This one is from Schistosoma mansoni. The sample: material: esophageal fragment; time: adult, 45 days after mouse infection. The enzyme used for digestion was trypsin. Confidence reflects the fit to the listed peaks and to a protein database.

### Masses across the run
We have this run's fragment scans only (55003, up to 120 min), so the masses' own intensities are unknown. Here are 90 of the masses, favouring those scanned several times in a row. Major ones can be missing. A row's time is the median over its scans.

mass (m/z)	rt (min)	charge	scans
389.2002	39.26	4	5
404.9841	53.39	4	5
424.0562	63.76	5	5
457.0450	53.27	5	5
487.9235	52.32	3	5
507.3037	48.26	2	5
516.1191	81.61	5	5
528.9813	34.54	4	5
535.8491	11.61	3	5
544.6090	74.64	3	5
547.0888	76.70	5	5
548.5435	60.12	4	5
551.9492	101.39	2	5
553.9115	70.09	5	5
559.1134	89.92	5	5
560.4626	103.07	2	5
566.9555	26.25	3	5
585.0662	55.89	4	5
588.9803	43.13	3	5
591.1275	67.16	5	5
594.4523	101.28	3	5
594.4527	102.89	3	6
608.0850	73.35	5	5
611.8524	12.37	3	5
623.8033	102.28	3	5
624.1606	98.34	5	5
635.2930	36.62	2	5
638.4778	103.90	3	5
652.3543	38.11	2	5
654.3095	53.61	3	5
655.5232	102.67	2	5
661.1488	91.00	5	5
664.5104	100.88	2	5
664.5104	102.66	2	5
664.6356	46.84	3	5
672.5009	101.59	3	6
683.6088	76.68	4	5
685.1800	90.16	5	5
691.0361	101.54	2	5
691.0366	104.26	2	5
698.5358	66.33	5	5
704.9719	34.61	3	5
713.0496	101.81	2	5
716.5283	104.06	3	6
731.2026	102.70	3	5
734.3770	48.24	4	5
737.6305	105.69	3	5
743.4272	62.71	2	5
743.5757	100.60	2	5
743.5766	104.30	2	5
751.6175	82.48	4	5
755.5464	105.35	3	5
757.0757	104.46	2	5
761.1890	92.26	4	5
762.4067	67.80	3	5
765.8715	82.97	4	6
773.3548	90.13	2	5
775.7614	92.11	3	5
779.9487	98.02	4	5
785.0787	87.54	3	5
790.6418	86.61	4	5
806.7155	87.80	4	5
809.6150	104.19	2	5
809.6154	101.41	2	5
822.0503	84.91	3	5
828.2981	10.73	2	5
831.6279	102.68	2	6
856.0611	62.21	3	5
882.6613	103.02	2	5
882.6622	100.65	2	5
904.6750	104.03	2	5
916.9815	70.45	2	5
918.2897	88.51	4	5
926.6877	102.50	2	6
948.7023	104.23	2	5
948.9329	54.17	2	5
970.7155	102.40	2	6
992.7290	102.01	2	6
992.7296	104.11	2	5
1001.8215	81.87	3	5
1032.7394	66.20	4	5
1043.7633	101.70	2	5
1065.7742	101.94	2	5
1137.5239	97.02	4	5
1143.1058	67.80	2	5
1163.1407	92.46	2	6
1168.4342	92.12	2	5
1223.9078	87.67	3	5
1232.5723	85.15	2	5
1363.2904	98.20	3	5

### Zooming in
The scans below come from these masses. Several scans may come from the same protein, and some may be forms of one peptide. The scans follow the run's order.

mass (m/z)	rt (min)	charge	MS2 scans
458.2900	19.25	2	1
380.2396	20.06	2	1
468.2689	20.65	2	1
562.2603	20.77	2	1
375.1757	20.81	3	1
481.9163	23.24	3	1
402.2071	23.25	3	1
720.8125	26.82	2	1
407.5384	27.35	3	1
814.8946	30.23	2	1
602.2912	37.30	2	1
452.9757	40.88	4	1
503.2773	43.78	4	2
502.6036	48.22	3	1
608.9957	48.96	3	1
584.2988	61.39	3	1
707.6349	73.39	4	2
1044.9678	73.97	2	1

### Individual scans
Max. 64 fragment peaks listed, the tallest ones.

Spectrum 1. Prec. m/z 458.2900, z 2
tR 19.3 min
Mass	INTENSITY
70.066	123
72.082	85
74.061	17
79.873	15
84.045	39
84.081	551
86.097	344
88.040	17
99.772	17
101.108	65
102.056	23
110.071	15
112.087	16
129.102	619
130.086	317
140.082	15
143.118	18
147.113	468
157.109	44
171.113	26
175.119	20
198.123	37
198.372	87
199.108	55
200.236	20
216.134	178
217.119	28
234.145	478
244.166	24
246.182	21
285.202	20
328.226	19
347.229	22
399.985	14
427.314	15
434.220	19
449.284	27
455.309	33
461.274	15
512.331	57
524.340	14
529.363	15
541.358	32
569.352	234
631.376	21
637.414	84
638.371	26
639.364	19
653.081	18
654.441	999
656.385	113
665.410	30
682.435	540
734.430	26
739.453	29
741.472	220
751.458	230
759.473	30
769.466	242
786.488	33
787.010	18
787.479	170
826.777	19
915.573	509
First choice: RKGLGGLSK
Est. probability: 99%
Protein: Putative troponin I (G4VGQ7)
What each peak is: 654.441 is a7 | 129.102 is y1-18 | 84.081 is Imm-K-17 | 682.435 is b7 | 915.573 is prec | 234.145 is y2 | 147.113 is y1 | 86.097 is Imm-L/I | 130.086 is y1-17 | 769.466 is b8 | 569.352 is b6 | 751.458 is b8-18 | 741.472 is a8 | 216.134 is y2-18 | 101.108 is Imm-K | 512.331 is b5 | 455.309 is b4 | 541.358 is a6 | 665.410 is b7-17 | 759.473 is y8 | 217.119 is y2-17 | 449.284 is prec-18(2+) | 171.113 is internal-GL | 347.229 is y3 | 631.376 is y7 | 285.202 is b2 | 143.118 is internal-GL-28 | 112.087 is Imm-R-17 | 427.314 is a4 | 461.274 is y5

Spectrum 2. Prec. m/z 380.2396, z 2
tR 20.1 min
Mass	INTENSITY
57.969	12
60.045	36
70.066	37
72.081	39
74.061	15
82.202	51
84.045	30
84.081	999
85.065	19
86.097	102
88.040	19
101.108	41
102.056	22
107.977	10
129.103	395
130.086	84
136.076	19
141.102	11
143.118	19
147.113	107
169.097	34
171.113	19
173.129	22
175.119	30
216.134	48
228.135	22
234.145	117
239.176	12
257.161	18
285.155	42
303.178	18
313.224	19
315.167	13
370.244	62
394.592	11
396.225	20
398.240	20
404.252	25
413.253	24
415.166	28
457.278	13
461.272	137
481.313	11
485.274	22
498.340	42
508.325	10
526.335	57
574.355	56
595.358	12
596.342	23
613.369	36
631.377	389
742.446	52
Compared with scan 1, this peptide measures about 156.10 Da lighter. Recurring here: scan 1's y1, y2, y5 and y7. Moved by the same mass: that scan's b6 to 413.253 (b5 here), b7 to 526.335 (b6 here), b8 to 613.369 (b7 here).
First choice: KGLGGLSK
Est. probability: 99%
Protein: Putative troponin I (G4VGQ7)
What each peak is: 84.081 is Imm-K-17 | 129.103 is y1-18 | 631.377 is y7 | 461.272 is y5 | 234.145 is y2 | 147.113 is y1 | 86.097 is Imm-L/I | 130.086 is y1-17 | 526.335 is b6 | 574.355 is y6 | 216.134 is y2-18 | 285.155 is internal-GLGG | 498.340 is a6 | 101.108 is a1 | 60.045 is Imm-S | 613.369 is b7 | 169.097 is b2-17 | 404.252 is y4 | 413.253 is b5 | 596.342 is b7-17 | 228.135 is internal-GLG | 396.225 is b5-17 | 315.167 is internal-GGLS | 595.358 is b7-18 | 508.325 is b6-18

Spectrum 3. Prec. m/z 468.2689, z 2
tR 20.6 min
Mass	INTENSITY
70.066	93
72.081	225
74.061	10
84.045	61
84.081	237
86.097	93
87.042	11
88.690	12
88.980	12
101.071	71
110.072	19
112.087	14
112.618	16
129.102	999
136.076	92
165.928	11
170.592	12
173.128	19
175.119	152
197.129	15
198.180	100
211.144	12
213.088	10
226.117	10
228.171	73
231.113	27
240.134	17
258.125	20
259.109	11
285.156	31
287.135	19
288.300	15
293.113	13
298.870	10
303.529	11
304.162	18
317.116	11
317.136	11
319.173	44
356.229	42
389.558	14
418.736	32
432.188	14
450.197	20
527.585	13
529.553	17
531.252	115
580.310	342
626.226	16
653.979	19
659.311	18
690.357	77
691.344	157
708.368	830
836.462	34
First choice: VKQLYER
Est. probability: 99%
Protein: Putative troponin I (G4VGQ7)
What each peak is: 708.368 is y5 | 580.310 is y4 | 84.081 is Imm-K-17 | 72.081 is Imm-V | 691.344 is y5-17 | 175.119 is y1 | 86.097 is Imm-L/I | 136.076 is Imm-Y | 690.357 is y5-18 | 228.171 is b2 | 101.071 is Imm-Q | 84.045 is Imm-E-18 | 356.229 is b3 | 836.462 is y6 | 418.736 is y6(2+) | 450.197 is y3-17 | 287.135 is y2-17 | 304.162 is y2 | 112.087 is Imm-R-17 | 293.113 is internal-YE | 211.144 is b2-17

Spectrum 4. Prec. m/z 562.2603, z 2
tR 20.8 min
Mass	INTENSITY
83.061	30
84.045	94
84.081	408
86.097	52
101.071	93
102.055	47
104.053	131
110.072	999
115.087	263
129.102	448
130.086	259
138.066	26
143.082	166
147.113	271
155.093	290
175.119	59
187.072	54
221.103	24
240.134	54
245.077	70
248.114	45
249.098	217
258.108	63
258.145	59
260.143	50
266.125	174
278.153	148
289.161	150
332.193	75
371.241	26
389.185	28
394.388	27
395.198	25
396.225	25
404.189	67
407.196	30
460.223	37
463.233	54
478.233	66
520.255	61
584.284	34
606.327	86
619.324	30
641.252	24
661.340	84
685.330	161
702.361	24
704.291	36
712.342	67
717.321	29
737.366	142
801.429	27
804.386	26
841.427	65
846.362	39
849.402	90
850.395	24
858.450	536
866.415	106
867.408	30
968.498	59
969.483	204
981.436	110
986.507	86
First choice: AADEMKAEMK
Est. probability: 99%
Protein: Putative troponin I (G4VGQ7)
What each peak is: 129.102 is y1-18 | 84.081 is Imm-K-17 | 147.113 is y1 | 115.087 is a2 | 130.086 is y1-17 | 143.082 is b2 | 278.153 is y2 | 737.366 is y6 | 104.053 is Imm-M | 981.436 is y8 | 866.415 is y7 | 84.045 is Imm-E-18 | 606.327 is y5 | 478.233 is y4 | 258.108 is b3 | 260.143 is y2-18 | 102.055 is Imm-E | 846.362 is b8 | 460.223 is y4-18 | 407.196 is y3 | 717.321 is b7 | 389.185 is y3-18

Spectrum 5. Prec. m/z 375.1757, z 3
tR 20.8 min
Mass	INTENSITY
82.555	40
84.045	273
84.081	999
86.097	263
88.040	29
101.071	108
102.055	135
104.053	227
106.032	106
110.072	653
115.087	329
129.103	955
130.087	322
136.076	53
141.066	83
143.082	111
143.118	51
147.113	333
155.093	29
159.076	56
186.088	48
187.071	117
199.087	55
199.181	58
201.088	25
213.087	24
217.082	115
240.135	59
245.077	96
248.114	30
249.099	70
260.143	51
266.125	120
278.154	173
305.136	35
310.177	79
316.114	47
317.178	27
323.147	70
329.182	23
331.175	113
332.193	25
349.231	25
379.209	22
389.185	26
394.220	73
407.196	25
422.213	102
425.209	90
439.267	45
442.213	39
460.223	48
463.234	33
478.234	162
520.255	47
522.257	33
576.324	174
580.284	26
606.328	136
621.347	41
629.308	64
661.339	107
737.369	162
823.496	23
Same neutral mass as scan 4, in a different charge state and at about the same time. Recurring here: that scan's b2, y1, y2, y3, y4, y5 and y6.
First choice: AADEMKAEMK
Est. probability: 99%
Protein: Putative troponin I (G4VGQ7)
What each peak is: 84.081 is Imm-K-17 | 129.103 is y1-18 | 147.113 is y1 | 115.087 is a2 | 130.087 is y1-17 | 84.045 is Imm-E-18 | 104.053 is Imm-M | 278.154 is y2 | 478.234 is y4 | 737.369 is y6 | 606.328 is y5 | 102.055 is Imm-E | 143.082 is b2 | 260.143 is y2-18 | 460.223 is y4-18 | 316.114 is internal-ADE | 88.040 is Imm-D | 389.185 is y3-18 | 407.196 is y3 | 329.182 is internal-KAE

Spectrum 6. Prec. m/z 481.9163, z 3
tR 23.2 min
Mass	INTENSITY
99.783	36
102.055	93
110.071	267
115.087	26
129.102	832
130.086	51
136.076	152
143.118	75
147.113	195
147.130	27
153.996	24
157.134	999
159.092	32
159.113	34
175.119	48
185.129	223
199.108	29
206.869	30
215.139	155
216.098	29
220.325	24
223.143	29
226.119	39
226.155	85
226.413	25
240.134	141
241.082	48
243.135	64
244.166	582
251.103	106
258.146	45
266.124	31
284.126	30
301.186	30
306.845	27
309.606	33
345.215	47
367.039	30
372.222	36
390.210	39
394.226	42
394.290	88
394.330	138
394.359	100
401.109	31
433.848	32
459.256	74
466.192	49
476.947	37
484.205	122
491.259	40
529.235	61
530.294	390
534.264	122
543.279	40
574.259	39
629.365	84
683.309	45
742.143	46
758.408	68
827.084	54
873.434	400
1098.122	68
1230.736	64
First choice: ALEEKDEVANTPK
Est. probability: 99%
Protein: Putative troponin I (G4VGQ7)
What each peak is: 157.134 is a2 | 129.102 is y1-18 | 244.166 is y2 | 873.434 is y8 | 530.294 is y5 | 185.129 is b2 | 147.113 is y1 | 215.139 is internal-LE-28 | 240.134 is internal-EK-18 | 102.055 is Imm-E | 226.155 is y2-18 | 629.365 is y6 | 459.256 is y4 | 758.408 is y7 | 243.135 is internal-LE | 130.086 is y1-17 | 345.215 is y3 | 258.146 is internal-EK | 199.108 is internal-TP | 216.098 is internal-NT

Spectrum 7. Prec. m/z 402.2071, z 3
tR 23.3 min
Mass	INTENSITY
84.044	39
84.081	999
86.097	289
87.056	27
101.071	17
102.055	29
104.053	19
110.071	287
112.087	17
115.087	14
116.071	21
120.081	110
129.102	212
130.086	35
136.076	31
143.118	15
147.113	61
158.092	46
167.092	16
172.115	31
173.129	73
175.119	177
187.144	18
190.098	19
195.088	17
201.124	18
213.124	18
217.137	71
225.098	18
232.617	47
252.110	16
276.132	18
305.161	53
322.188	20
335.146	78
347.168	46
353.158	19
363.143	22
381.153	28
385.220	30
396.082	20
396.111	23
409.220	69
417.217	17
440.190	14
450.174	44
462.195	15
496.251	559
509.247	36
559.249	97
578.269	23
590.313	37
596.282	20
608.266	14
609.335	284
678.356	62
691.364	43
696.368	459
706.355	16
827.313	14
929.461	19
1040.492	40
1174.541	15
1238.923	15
First choice: KEGGHSLSSFR
Est. probability: 99%
Protein: Putative troponin I (G4VGQ7)
What each peak is: 84.081 is Imm-K-17 | 496.251 is y4 | 696.368 is y6 | 86.097 is Imm-L/I | 110.071 is Imm-H | 609.335 is y5 | 175.119 is y1 | 120.081 is Imm-F | 173.129 is internal-SL-28 | 409.220 is y3 | 678.356 is y6-18 | 305.161 is y2-17 | 158.092 is y1-17 | 84.044 is Imm-E-18 | 509.247 is b5 | 102.055 is Imm-E | 381.153 is internal-EGGH | 578.269 is b6-18 | 596.282 is b6 | 322.188 is y2 | 929.461 is y9-18 | 225.098 is internal-HS | 201.124 is internal-SL | 112.087 is Imm-R-17 | 195.088 is internal-GH | 417.217 is y7(2+) | 167.092 is internal-GH-28 | 252.110 is internal-GGH

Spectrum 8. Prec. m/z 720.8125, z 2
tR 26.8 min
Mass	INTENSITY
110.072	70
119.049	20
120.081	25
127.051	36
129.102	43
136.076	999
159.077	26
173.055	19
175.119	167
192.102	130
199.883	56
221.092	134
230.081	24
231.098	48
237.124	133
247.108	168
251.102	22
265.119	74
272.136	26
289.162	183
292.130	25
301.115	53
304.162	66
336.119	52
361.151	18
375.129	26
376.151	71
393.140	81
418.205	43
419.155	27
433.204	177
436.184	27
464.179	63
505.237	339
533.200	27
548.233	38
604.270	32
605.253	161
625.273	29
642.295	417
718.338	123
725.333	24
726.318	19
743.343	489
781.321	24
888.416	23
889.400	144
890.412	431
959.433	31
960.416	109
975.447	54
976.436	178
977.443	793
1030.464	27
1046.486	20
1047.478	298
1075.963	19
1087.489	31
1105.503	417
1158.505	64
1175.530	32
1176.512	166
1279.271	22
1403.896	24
First choice: GDYGASFTHSENR
Est. probability: 99%
Protein: Tegumental antigen (SmTAL11, G4VA28)
What each peak is: 136.076 is Imm-Y | 977.443 is y8 | 743.343 is y6 | 890.412 is y7 | 1105.503 is y10 | 642.295 is y5 | 505.237 is y4 | 289.162 is y2 | 175.119 is y1 | 221.092 is internal-YG | 960.416 is y8-17 | 393.140 is b4 | 110.072 is Imm-H | 464.179 is b5 | 336.119 is b3 | 418.205 is y3 | 959.433 is y8-18 | 1087.489 is y10-18 | 625.273 is y5-17 | 533.200 is b6-18 | 1030.464 is y9-18 | 436.184 is a5 | 375.129 is b4-18 | 159.077 is internal-AS | 272.136 is y2-17 | 120.081 is Imm-F | 292.130 is internal-YGA | 781.321 is b8-18 | 725.333 is y6-18 | 726.318 is y6-17 | 173.055 is b2
Looks chimeric with: YTEASGNLGNEER (2+), giving 265.119 is b2 | 304.162 is y2 | 433.204 is y3 | 604.270 is y5 | 888.416 is y8 | 975.447 is y9 | 1046.486 is y10 | 1175.530 is y11

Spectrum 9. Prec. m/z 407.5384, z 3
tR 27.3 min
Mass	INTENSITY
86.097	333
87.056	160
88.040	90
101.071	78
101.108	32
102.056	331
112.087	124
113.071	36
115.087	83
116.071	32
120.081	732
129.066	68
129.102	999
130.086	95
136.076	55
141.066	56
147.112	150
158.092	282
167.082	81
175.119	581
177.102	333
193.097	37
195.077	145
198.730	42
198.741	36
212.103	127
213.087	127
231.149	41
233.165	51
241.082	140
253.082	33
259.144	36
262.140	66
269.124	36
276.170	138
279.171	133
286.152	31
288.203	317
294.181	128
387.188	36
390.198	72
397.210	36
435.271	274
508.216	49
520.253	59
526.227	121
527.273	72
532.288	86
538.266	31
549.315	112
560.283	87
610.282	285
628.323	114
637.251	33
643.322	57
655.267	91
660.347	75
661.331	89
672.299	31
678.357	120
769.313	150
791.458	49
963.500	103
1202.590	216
First choice: QEERENFLR
Est. probability: 99%
Protein: Putative troponin I (G4VGQ7)
What each peak is: 120.081 is Imm-F | 175.119 is y1 | 86.097 is Imm-L/I | 102.056 is Imm-E | 288.203 is y2 | 158.092 is y1-17 | 435.271 is y3 | 87.056 is Imm-N | 769.313 is b6-17 | 241.082 is b2-17 | 112.087 is Imm-R-17 | 526.227 is b4-17 | 678.357 is y5 | 549.315 is y4 | 963.500 is y7 | 655.267 is b5-17 | 661.331 is y5-17 | 532.288 is y4-17 | 101.071 is a1 | 660.347 is y5-18 | 538.266 is y8-17(2+) | 672.299 is b5 | 286.152 is internal-ER

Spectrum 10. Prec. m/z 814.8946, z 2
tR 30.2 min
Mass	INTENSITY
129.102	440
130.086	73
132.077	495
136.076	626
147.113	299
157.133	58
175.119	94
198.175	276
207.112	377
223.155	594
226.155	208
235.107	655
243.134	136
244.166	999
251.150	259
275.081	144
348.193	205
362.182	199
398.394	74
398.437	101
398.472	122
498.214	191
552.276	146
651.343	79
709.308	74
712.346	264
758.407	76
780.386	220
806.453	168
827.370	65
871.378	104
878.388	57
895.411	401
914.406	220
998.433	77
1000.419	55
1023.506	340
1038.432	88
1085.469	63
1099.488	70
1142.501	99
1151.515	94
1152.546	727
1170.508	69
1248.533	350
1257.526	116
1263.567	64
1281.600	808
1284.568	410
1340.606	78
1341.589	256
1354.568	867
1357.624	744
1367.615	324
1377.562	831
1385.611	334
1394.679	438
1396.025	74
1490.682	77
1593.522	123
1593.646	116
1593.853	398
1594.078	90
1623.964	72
Relative to scan 6, the neutral mass is about 185.05 Da heavier. The peaks in common include scan 6's y1, y2 and y7.
First choice: YALEEKDEVANTPK, carrying a sodium ion in place of a proton (+21.982 Da) at an undetermined site
Est. probability: 90%
Protein: Putative troponin I (G4VGQ7)
What each peak is: 244.166 is y2 | 1281.600 is y11 | 1357.624 is a12 | 1152.546 is y10 | 235.107 is b2 | 136.076 is Imm-Y | 129.102 is y1-18 | 1394.679 is y12 | 1284.568 is b11 | 895.411 is y8 | 207.112 is a2 | 1023.506 is y9 | 1385.611 is b12 | 1367.615 is b12-18 | 147.113 is y1 | 226.155 is y2-18 | 348.193 is b3 | 243.134 is internal-LE | 871.378 is b7 | 758.407 is y7 | 130.086 is y1-17 | 1099.488 is b9 | 1263.567 is y11-18 | 878.388 is y8-17 | 1000.419 is b8

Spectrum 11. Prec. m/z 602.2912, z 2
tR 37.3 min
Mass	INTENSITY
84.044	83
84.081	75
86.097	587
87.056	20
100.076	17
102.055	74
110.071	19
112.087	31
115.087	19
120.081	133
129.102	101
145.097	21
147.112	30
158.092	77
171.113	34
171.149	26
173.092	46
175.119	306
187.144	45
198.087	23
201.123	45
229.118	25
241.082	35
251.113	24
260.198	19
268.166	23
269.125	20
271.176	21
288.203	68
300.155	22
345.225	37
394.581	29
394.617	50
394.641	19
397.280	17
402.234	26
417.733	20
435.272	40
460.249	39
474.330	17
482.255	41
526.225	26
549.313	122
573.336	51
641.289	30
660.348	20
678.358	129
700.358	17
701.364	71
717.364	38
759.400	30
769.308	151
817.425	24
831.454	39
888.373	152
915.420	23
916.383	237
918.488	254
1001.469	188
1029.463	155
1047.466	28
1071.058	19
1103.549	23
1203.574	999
Against scan 9, the neutral mass is about 17.03 Da lighter. Shared peaks include that scan's y1, y2, y3, y4 and y5.
First choice: [Gln->pyro-Glu]-QEERENFLR
Est. probability: 99%
Protein: Putative troponin I (G4VGQ7)
What each peak is: 1203.574 is prec | 86.097 is Imm-L/I | 175.119 is y1 | 916.383 is b7 | 1001.469 is a8 | 1029.463 is b8 | 769.308 is b6 | 120.081 is Imm-F | 678.358 is y5 | 549.313 is y4 | 84.044 is a1 | 158.092 is y1-17 | 102.055 is Imm-E | 288.203 is y2 | 482.255 is y7(2+) | 435.272 is y3 | 241.082 is b2 | 112.087 is Imm-R-17 | 526.225 is b4 | 817.425 is y6-17 | 271.176 is y2-17 | 417.733 is y6(2+) | 660.348 is y5-18 | 87.056 is Imm-N

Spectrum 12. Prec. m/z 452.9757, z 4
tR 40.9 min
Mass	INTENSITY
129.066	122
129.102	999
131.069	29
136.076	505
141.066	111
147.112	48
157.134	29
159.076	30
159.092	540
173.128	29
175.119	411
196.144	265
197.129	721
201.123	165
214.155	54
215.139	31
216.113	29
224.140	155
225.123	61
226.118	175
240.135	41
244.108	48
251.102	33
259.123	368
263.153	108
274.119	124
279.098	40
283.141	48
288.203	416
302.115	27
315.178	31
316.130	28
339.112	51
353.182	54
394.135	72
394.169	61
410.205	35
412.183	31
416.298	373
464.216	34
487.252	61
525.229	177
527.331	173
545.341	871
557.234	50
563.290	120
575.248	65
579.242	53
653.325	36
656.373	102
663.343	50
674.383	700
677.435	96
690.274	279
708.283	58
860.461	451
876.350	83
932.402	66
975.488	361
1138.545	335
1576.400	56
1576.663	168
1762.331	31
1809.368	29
First choice: QLEGDKYDWEEKLR
Est. probability: 99%
Protein: Putative troponin I (G4VGQ7)
What each peak is: 545.341 is y4 | 674.383 is y5 | 159.092 is Imm-W | 136.076 is Imm-Y | 860.461 is y6 | 288.203 is y2 | 175.119 is y1 | 416.298 is y3 | 975.488 is y7 | 1138.545 is y8 | 525.229 is b5-18 | 527.331 is y4-18 | 224.140 is b2-18 | 274.119 is internal-DW-28 | 656.373 is y5-18 | 932.402 is b8-17 | 225.123 is b2-17 | 214.155 is a2 | 353.182 is b3-18 | 279.098 is internal-YD | 653.325 is b6-18 | 410.205 is b4-18 | 464.216 is internal-GDKY | 251.102 is internal-YD-28 | 316.130 is internal-WE | 302.115 is internal-DW

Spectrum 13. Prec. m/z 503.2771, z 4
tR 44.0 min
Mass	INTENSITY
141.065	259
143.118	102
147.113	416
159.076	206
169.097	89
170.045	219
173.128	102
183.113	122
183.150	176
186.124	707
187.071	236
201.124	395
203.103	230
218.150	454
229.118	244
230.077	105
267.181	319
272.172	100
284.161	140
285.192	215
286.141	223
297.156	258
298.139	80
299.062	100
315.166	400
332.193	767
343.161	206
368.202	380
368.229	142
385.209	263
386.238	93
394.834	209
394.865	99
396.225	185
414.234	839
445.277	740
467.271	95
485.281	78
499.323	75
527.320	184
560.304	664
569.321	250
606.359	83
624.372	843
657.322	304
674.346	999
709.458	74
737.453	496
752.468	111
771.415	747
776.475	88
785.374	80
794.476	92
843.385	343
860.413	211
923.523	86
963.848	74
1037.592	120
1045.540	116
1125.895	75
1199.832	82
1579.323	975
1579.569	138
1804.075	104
First choice: GKVEPLKLDGLGENDLNAK
Est. probability: 99%
Protein: Putative troponin I (G4VGQ7)
What each peak is: 674.346 is y6 | 624.372 is b6 | 414.234 is b4 | 332.193 is y3 | 445.277 is y4 | 186.124 is b2 | 560.304 is y5 | 218.150 is y2 | 147.113 is y1 | 315.166 is y3-17 | 201.124 is y2-17 | 843.385 is y8-17 | 267.181 is b3-18 | 657.322 is y6-17 | 229.118 is internal-VE | 187.071 is internal-GE | 286.141 is internal-LDG | 285.192 is b3 | 860.413 is y8 | 343.161 is internal-NDL | 159.076 is internal-GE-28 | 396.225 is b4-18 | 1037.592 is b10 | 752.468 is b7 | 230.077 is internal-ND | 386.238 is a4 | 169.097 is b2-17 | 606.359 is b6-18 | 785.374 is y7-18

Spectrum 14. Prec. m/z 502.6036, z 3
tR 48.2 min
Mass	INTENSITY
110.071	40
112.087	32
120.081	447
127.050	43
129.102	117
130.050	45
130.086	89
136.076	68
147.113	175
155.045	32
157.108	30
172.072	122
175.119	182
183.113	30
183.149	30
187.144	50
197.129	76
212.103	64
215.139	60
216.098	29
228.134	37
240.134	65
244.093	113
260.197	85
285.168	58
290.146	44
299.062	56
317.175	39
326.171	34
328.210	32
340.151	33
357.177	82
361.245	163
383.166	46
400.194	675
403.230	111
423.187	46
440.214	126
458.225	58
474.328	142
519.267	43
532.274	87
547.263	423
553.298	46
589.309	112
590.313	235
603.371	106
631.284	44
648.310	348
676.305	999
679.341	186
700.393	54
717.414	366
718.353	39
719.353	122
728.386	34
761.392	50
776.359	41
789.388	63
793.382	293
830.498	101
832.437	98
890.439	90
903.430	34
First choice: RQDFEINELTIK
Est. probability: 99%
Protein: Putative troponin I (G4VGQ7)
What each peak is: 676.305 is b5 | 400.194 is b3 | 120.081 is Imm-F | 547.263 is b4 | 717.414 is y6 | 648.310 is a5 | 147.113 is y1 | 361.245 is y3 | 474.328 is y4 | 129.102 is y1-18 | 244.093 is internal-QD | 603.371 is y5 | 830.498 is y7 | 130.086 is y1-17 | 260.197 is y2 | 357.177 is internal-EIN | 197.129 is internal-LT-18 | 789.388 is b6 | 215.139 is internal-LT | 285.168 is b2 | 458.225 is internal-NELT | 700.393 is y6-17 | 187.144 is internal-LT-28 | 761.392 is a6 | 383.166 is b3-17 | 519.267 is a4 | 228.134 is internal-IN | 903.430 is b7 | 112.087 is Imm-R-17 | 216.098 is internal-QD-28

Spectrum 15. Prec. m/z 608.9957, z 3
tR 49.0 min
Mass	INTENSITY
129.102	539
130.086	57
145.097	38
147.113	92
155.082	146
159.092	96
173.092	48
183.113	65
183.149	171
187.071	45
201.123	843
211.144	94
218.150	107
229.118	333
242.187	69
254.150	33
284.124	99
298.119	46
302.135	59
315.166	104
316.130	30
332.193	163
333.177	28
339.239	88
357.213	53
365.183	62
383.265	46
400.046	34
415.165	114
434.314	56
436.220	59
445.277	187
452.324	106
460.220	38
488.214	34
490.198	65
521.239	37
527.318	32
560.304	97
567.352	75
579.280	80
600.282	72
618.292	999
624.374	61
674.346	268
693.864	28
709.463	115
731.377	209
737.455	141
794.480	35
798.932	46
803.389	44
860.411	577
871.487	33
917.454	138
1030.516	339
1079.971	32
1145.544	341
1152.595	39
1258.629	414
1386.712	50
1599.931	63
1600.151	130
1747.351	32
Relative to scan 13, the neutral mass is about 185.11 Da lighter. Recurring here: that scan's y1, y2, y3, y4, y5, y6 and y8. Moved by the same mass: scan 13's b4 to 229.118 (b2 here), b7 to 567.352 (b5 here).
First choice: VEPLKLDGLGENDLNAK
Est. probability: 99%
Protein: Putative troponin I (G4VGQ7)
What each peak is: 201.123 is a2 | 860.411 is y8 | 129.102 is y1-18 | 1258.629 is y12 | 1145.544 is y11 | 1030.516 is y10 | 229.118 is b2 | 674.346 is y6 | 445.277 is y4 | 183.149 is internal-PL-28 | 332.193 is y3 | 218.150 is y2 | 452.324 is internal-PLKL | 315.166 is y3-17 | 560.304 is y5 | 211.144 is internal-PL | 147.113 is y1 | 339.239 is internal-PLK | 567.352 is b5 | 242.187 is internal-LK | 624.374 is internal-PLKLDG | 130.086 is y1-17 | 357.213 is internal-KLD | 1386.712 is y13 | 798.932 is y15(2+) | 187.071 is internal-GE | 803.389 is y7 | 693.864 is y13(2+)
Looks chimeric with: ATEWLPGMEGK (2+), giving 173.092 is b2 | 302.135 is b3 | 333.177 is y3 | 488.214 is b4 | 521.239 is y5 | 618.292 is y6 | 731.377 is y7 | 917.454 is y8

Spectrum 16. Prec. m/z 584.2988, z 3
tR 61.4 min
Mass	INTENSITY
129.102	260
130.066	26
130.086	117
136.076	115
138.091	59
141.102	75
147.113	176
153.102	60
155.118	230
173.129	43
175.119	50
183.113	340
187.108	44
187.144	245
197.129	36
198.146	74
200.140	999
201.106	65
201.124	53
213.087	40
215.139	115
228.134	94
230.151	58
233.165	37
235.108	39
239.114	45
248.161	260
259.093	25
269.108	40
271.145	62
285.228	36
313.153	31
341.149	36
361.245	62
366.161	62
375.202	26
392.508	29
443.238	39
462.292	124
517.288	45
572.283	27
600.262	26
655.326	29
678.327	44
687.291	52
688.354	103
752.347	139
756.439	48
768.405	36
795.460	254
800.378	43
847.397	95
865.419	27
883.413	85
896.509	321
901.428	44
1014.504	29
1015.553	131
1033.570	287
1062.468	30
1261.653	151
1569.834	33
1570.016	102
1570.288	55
First choice: NLFDPMHTGYITLTK
Est. probability: 99%
Protein: Tegumental antigen (SmTAL11, G4VA28)
What each peak is: 200.140 is a2 | 896.509 is y8 | 1033.570 is y9 | 248.161 is y2 | 129.102 is y1-18 | 795.460 is y7 | 187.144 is internal-IT-28 | 147.113 is y1 | 1261.653 is y11 | 1015.553 is y9-18 | 462.292 is y4 | 130.086 is y1-17 | 215.139 is internal-IT | 136.076 is Imm-Y | 228.134 is b2 | 366.161 is internal-PMH | 361.245 is y3 | 230.151 is y2-18 | 687.291 is internal-PMHTGY | 517.288 is y9(2+) | 239.114 is internal-HT | 213.087 is internal-DP | 269.108 is internal-MH | 197.129 is internal-IT-18 | 375.202 is b3

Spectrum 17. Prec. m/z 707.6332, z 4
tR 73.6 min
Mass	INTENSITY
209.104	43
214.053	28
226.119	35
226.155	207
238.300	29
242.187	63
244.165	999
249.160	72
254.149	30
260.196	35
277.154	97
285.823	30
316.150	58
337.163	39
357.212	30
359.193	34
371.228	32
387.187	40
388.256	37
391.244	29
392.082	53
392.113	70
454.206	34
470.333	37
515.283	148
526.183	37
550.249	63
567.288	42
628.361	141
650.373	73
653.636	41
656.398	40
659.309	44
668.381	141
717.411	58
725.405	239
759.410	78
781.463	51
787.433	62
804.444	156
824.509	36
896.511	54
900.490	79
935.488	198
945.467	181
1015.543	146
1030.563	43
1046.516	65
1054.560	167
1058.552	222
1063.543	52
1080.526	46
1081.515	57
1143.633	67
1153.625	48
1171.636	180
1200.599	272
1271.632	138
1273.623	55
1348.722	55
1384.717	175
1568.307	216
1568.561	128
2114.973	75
First choice: KRPANTLASDIYIIAHQMSITDQIK
Est. probability: 99%
Protein: Tegumental antigen (SmTAL11, G4VA28)
What each peak is: 1200.599 is y10 | 935.488 is y8 | 1384.717 is y12 | 1054.560 is b10 | 804.444 is y7 | 668.381 is b6 | 1271.632 is y11 | 650.373 is b6-18 | 1046.516 is y9-17 | 242.187 is y2-18 | 717.411 is y6 | 316.150 is internal-SDI | 1063.543 is y9 | 781.463 is b7 | 387.187 is internal-LASD | 337.163 is internal-AHQ | 388.256 is y3 | 260.196 is y2 | 371.228 is y3-17

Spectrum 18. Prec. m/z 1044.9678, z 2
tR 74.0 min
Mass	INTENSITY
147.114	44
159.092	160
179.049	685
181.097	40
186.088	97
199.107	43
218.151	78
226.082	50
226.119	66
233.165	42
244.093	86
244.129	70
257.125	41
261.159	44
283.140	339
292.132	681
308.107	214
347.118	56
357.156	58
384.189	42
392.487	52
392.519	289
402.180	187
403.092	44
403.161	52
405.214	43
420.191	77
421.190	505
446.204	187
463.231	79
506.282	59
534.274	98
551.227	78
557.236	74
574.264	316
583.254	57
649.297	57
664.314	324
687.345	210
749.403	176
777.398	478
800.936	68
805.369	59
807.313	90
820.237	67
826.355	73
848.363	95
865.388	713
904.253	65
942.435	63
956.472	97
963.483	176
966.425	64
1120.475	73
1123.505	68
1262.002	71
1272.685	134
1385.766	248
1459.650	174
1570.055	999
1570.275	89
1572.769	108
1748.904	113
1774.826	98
First choice: DKC[Carbamidomethyl]FLIWC[Carbamidomethyl]TPGQYQLC[Carbamidomethyl]
Est. probability: 99%
Protein: Tegumental antigen (SmTAL11, G4VA28)
What each peak is: 865.388 is y7 | 179.049 is y1 | 292.132 is y2 | 421.190 is internal-C[Carbamidomethyl]FL | 777.398 is b6 | 283.140 is internal-PGQ | 664.314 is b5 | 574.264 is internal-PGQYQ | 687.345 is internal-PGQYQL | 446.204 is internal-PGQY | 402.180 is y3-18 | 749.403 is a6 | 963.483 is b7 | 159.092 is Imm-W | 534.274 is internal-C[Carbamidomethyl]FLI | 848.363 is y7-17 | 551.227 is b4 | 420.191 is y3 | 244.129 is b2 | 1123.505 is b8 | 226.119 is b2-18 | 966.425 is y8 | 583.254 is y4 | 403.161 is y3-17 | 405.214 is internal-YQL | 384.189 is internal-TPGQ

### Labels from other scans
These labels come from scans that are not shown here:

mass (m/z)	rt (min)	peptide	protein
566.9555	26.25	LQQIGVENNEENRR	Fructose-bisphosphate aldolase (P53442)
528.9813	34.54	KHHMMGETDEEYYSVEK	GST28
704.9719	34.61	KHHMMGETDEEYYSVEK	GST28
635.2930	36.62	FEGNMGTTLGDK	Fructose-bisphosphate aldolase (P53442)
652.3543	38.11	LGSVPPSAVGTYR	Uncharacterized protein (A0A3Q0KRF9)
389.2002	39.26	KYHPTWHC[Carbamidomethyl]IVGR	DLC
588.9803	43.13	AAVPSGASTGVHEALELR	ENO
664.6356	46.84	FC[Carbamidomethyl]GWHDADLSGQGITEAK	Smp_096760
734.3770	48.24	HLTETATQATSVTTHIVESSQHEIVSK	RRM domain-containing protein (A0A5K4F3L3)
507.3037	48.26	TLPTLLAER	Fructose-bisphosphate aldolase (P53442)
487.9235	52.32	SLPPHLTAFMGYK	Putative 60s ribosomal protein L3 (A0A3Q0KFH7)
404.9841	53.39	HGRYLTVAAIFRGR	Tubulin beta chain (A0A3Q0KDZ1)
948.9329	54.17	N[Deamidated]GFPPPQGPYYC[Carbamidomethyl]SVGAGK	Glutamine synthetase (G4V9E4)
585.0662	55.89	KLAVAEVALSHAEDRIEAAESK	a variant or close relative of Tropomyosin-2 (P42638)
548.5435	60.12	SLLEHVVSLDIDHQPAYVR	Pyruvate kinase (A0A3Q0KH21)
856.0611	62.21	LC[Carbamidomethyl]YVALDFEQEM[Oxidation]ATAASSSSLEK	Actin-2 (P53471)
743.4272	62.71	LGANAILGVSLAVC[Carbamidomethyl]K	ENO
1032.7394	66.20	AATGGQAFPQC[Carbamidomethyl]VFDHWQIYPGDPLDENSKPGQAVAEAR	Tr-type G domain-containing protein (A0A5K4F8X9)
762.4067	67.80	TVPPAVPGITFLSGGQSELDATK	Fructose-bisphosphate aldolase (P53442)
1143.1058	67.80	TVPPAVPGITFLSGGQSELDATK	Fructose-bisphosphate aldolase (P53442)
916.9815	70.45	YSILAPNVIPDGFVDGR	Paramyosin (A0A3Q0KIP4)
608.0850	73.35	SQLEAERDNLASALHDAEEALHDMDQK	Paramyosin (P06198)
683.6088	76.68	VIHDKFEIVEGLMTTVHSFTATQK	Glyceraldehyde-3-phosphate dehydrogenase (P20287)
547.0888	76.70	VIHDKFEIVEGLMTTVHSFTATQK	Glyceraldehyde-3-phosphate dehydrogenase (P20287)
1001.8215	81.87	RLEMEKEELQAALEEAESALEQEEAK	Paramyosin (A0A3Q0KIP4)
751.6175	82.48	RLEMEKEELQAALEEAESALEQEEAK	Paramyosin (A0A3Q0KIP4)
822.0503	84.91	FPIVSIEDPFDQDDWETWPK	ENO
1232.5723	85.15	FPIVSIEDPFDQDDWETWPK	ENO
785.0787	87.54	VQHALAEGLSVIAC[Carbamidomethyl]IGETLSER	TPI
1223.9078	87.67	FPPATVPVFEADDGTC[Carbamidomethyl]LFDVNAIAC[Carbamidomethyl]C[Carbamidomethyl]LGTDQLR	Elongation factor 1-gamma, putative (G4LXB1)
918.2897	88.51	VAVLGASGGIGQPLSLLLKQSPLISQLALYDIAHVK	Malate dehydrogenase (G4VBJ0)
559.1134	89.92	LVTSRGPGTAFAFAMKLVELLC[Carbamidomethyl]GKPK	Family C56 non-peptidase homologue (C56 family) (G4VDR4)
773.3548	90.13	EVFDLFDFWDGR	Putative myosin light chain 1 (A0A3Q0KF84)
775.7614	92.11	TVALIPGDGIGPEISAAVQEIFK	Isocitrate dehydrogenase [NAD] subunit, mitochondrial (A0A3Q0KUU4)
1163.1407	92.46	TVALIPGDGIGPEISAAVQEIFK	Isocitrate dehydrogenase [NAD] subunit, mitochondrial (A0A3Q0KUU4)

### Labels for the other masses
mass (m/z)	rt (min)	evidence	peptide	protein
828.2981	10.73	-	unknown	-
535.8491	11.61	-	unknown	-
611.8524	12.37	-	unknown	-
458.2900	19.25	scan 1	RKGLGGLSK	Putative troponin I (G4VGQ7)
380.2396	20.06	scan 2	KGLGGLSK	Putative troponin I (G4VGQ7)
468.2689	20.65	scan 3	VKQLYER	Putative troponin I (G4VGQ7)
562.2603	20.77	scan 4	AADEMKAEMK	Putative troponin I (G4VGQ7)
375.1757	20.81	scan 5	AADEMKAEMK	Putative troponin I (G4VGQ7)
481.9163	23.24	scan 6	ALEEKDEVANTPK	Putative troponin I (G4VGQ7)
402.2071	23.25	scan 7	KEGGHSLSSFR	Putative troponin I (G4VGQ7)
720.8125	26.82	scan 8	GDYGASFTHSENR	SmTAL11
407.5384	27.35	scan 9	QEERENFLR	Putative troponin I (G4VGQ7)
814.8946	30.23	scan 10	YALEEKDEVANTPK, carrying a sodium ion in place of a proton (+21.982 Da) at an undetermined site	Putative troponin I (G4VGQ7)
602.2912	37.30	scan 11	[Gln->pyro-Glu]-QEERENFLR	Putative troponin I (G4VGQ7)
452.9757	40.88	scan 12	QLEGDKYDWEEKLR	Putative troponin I (G4VGQ7)
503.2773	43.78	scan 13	GKVEPLKLDGLGENDLNAK	Putative troponin I (G4VGQ7)
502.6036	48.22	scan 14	RQDFEINELTIK	Putative troponin I (G4VGQ7)
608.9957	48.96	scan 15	VEPLKLDGLGENDLNAK	Putative troponin I (G4VGQ7)
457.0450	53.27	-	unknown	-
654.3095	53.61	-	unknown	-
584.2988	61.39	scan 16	NLFDPMHTGYITLTK	SmTAL11
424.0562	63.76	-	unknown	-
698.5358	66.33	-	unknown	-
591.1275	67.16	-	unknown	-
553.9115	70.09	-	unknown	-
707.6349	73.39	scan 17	KRPANTLASDIYIIAHQMSITDQIK	SmTAL11
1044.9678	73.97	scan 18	DKC[Carbamidomethyl]FLIWC[Carbamidomethyl]TPGQYQLC[Carbamidomethyl]	SmTAL11
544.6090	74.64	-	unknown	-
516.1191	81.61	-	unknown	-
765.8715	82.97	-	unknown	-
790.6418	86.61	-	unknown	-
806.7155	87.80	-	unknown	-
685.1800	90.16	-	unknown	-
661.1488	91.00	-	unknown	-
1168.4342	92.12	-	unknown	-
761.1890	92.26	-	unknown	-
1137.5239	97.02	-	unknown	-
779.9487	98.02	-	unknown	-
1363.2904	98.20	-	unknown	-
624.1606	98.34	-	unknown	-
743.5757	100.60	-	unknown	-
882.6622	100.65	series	likely a PEG-type polymer or detergent, one of a series 44.026 Da apart in neutral mass	-
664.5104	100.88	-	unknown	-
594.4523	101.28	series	likely a PEG-type polymer or detergent, one of a series 44.026 Da apart in neutral mass	-
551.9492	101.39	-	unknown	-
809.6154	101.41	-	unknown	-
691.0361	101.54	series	likely a PEG-type polymer or detergent, one of a series 44.026 Da apart in neutral mass	-
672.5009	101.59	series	likely a PEG-type polymer or detergent, one of a series 44.026 Da apart in neutral mass	-
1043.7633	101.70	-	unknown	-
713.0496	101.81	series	likely a PEG-type polymer or detergent, one of a series 44.026 Da apart in neutral mass	-
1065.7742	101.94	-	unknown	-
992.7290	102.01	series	likely a PEG-type polymer or detergent, one of a series 44.026 Da apart in neutral mass	-
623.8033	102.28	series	likely a PEG-type polymer or detergent, one of a series 44.026 Da apart in neutral mass	-
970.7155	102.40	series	likely a PEG-type polymer or detergent, one of a series 44.026 Da apart in neutral mass	-
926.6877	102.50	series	likely a PEG-type polymer or detergent, one of a series 44.026 Da apart in neutral mass	-
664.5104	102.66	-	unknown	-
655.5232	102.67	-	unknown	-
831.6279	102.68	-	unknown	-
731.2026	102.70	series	likely a PEG-type polymer or detergent, one of a series 44.026 Da apart in neutral mass	-
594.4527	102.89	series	likely a PEG-type polymer or detergent, one of a series 44.026 Da apart in neutral mass	-
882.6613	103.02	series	likely a PEG-type polymer or detergent, one of a series 44.026 Da apart in neutral mass	-
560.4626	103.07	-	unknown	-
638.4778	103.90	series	likely a PEG-type polymer or detergent, one of a series 44.026 Da apart in neutral mass	-
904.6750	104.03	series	likely a PEG-type polymer or detergent, one of a series 44.026 Da apart in neutral mass	-
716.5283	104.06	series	likely a PEG-type polymer or detergent, one of a series 44.026 Da apart in neutral mass	-
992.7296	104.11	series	likely a PEG-type polymer or detergent, one of a series 44.026 Da apart in neutral mass	-
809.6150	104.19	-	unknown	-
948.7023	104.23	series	likely a PEG-type polymer or detergent, one of a series 44.026 Da apart in neutral mass	-
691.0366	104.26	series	likely a PEG-type polymer or detergent, one of a series 44.026 Da apart in neutral mass	-
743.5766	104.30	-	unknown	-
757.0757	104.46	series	likely a PEG-type polymer or detergent, one of a series 44.026 Da apart in neutral mass	-
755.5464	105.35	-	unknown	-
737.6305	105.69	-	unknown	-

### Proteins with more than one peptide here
- Scans 1, 2, 3, 4, 5, 6, 7, 9, 10, 11, 12, 13, 14 and 15: 12 peptides of Putative troponin I (G4VGQ7). These scans cover residues 63-71, 85-94, 97-131, 134-159, 188-198 and 209-222 of its 222 residues.
- Scans 8, 16, 17 and 18: 4 peptides of Tegumental antigen (SmTAL11, G4VA28). These scans cover residues 43-57, 78-102, 145-157 and 165-180 of its 180 residues.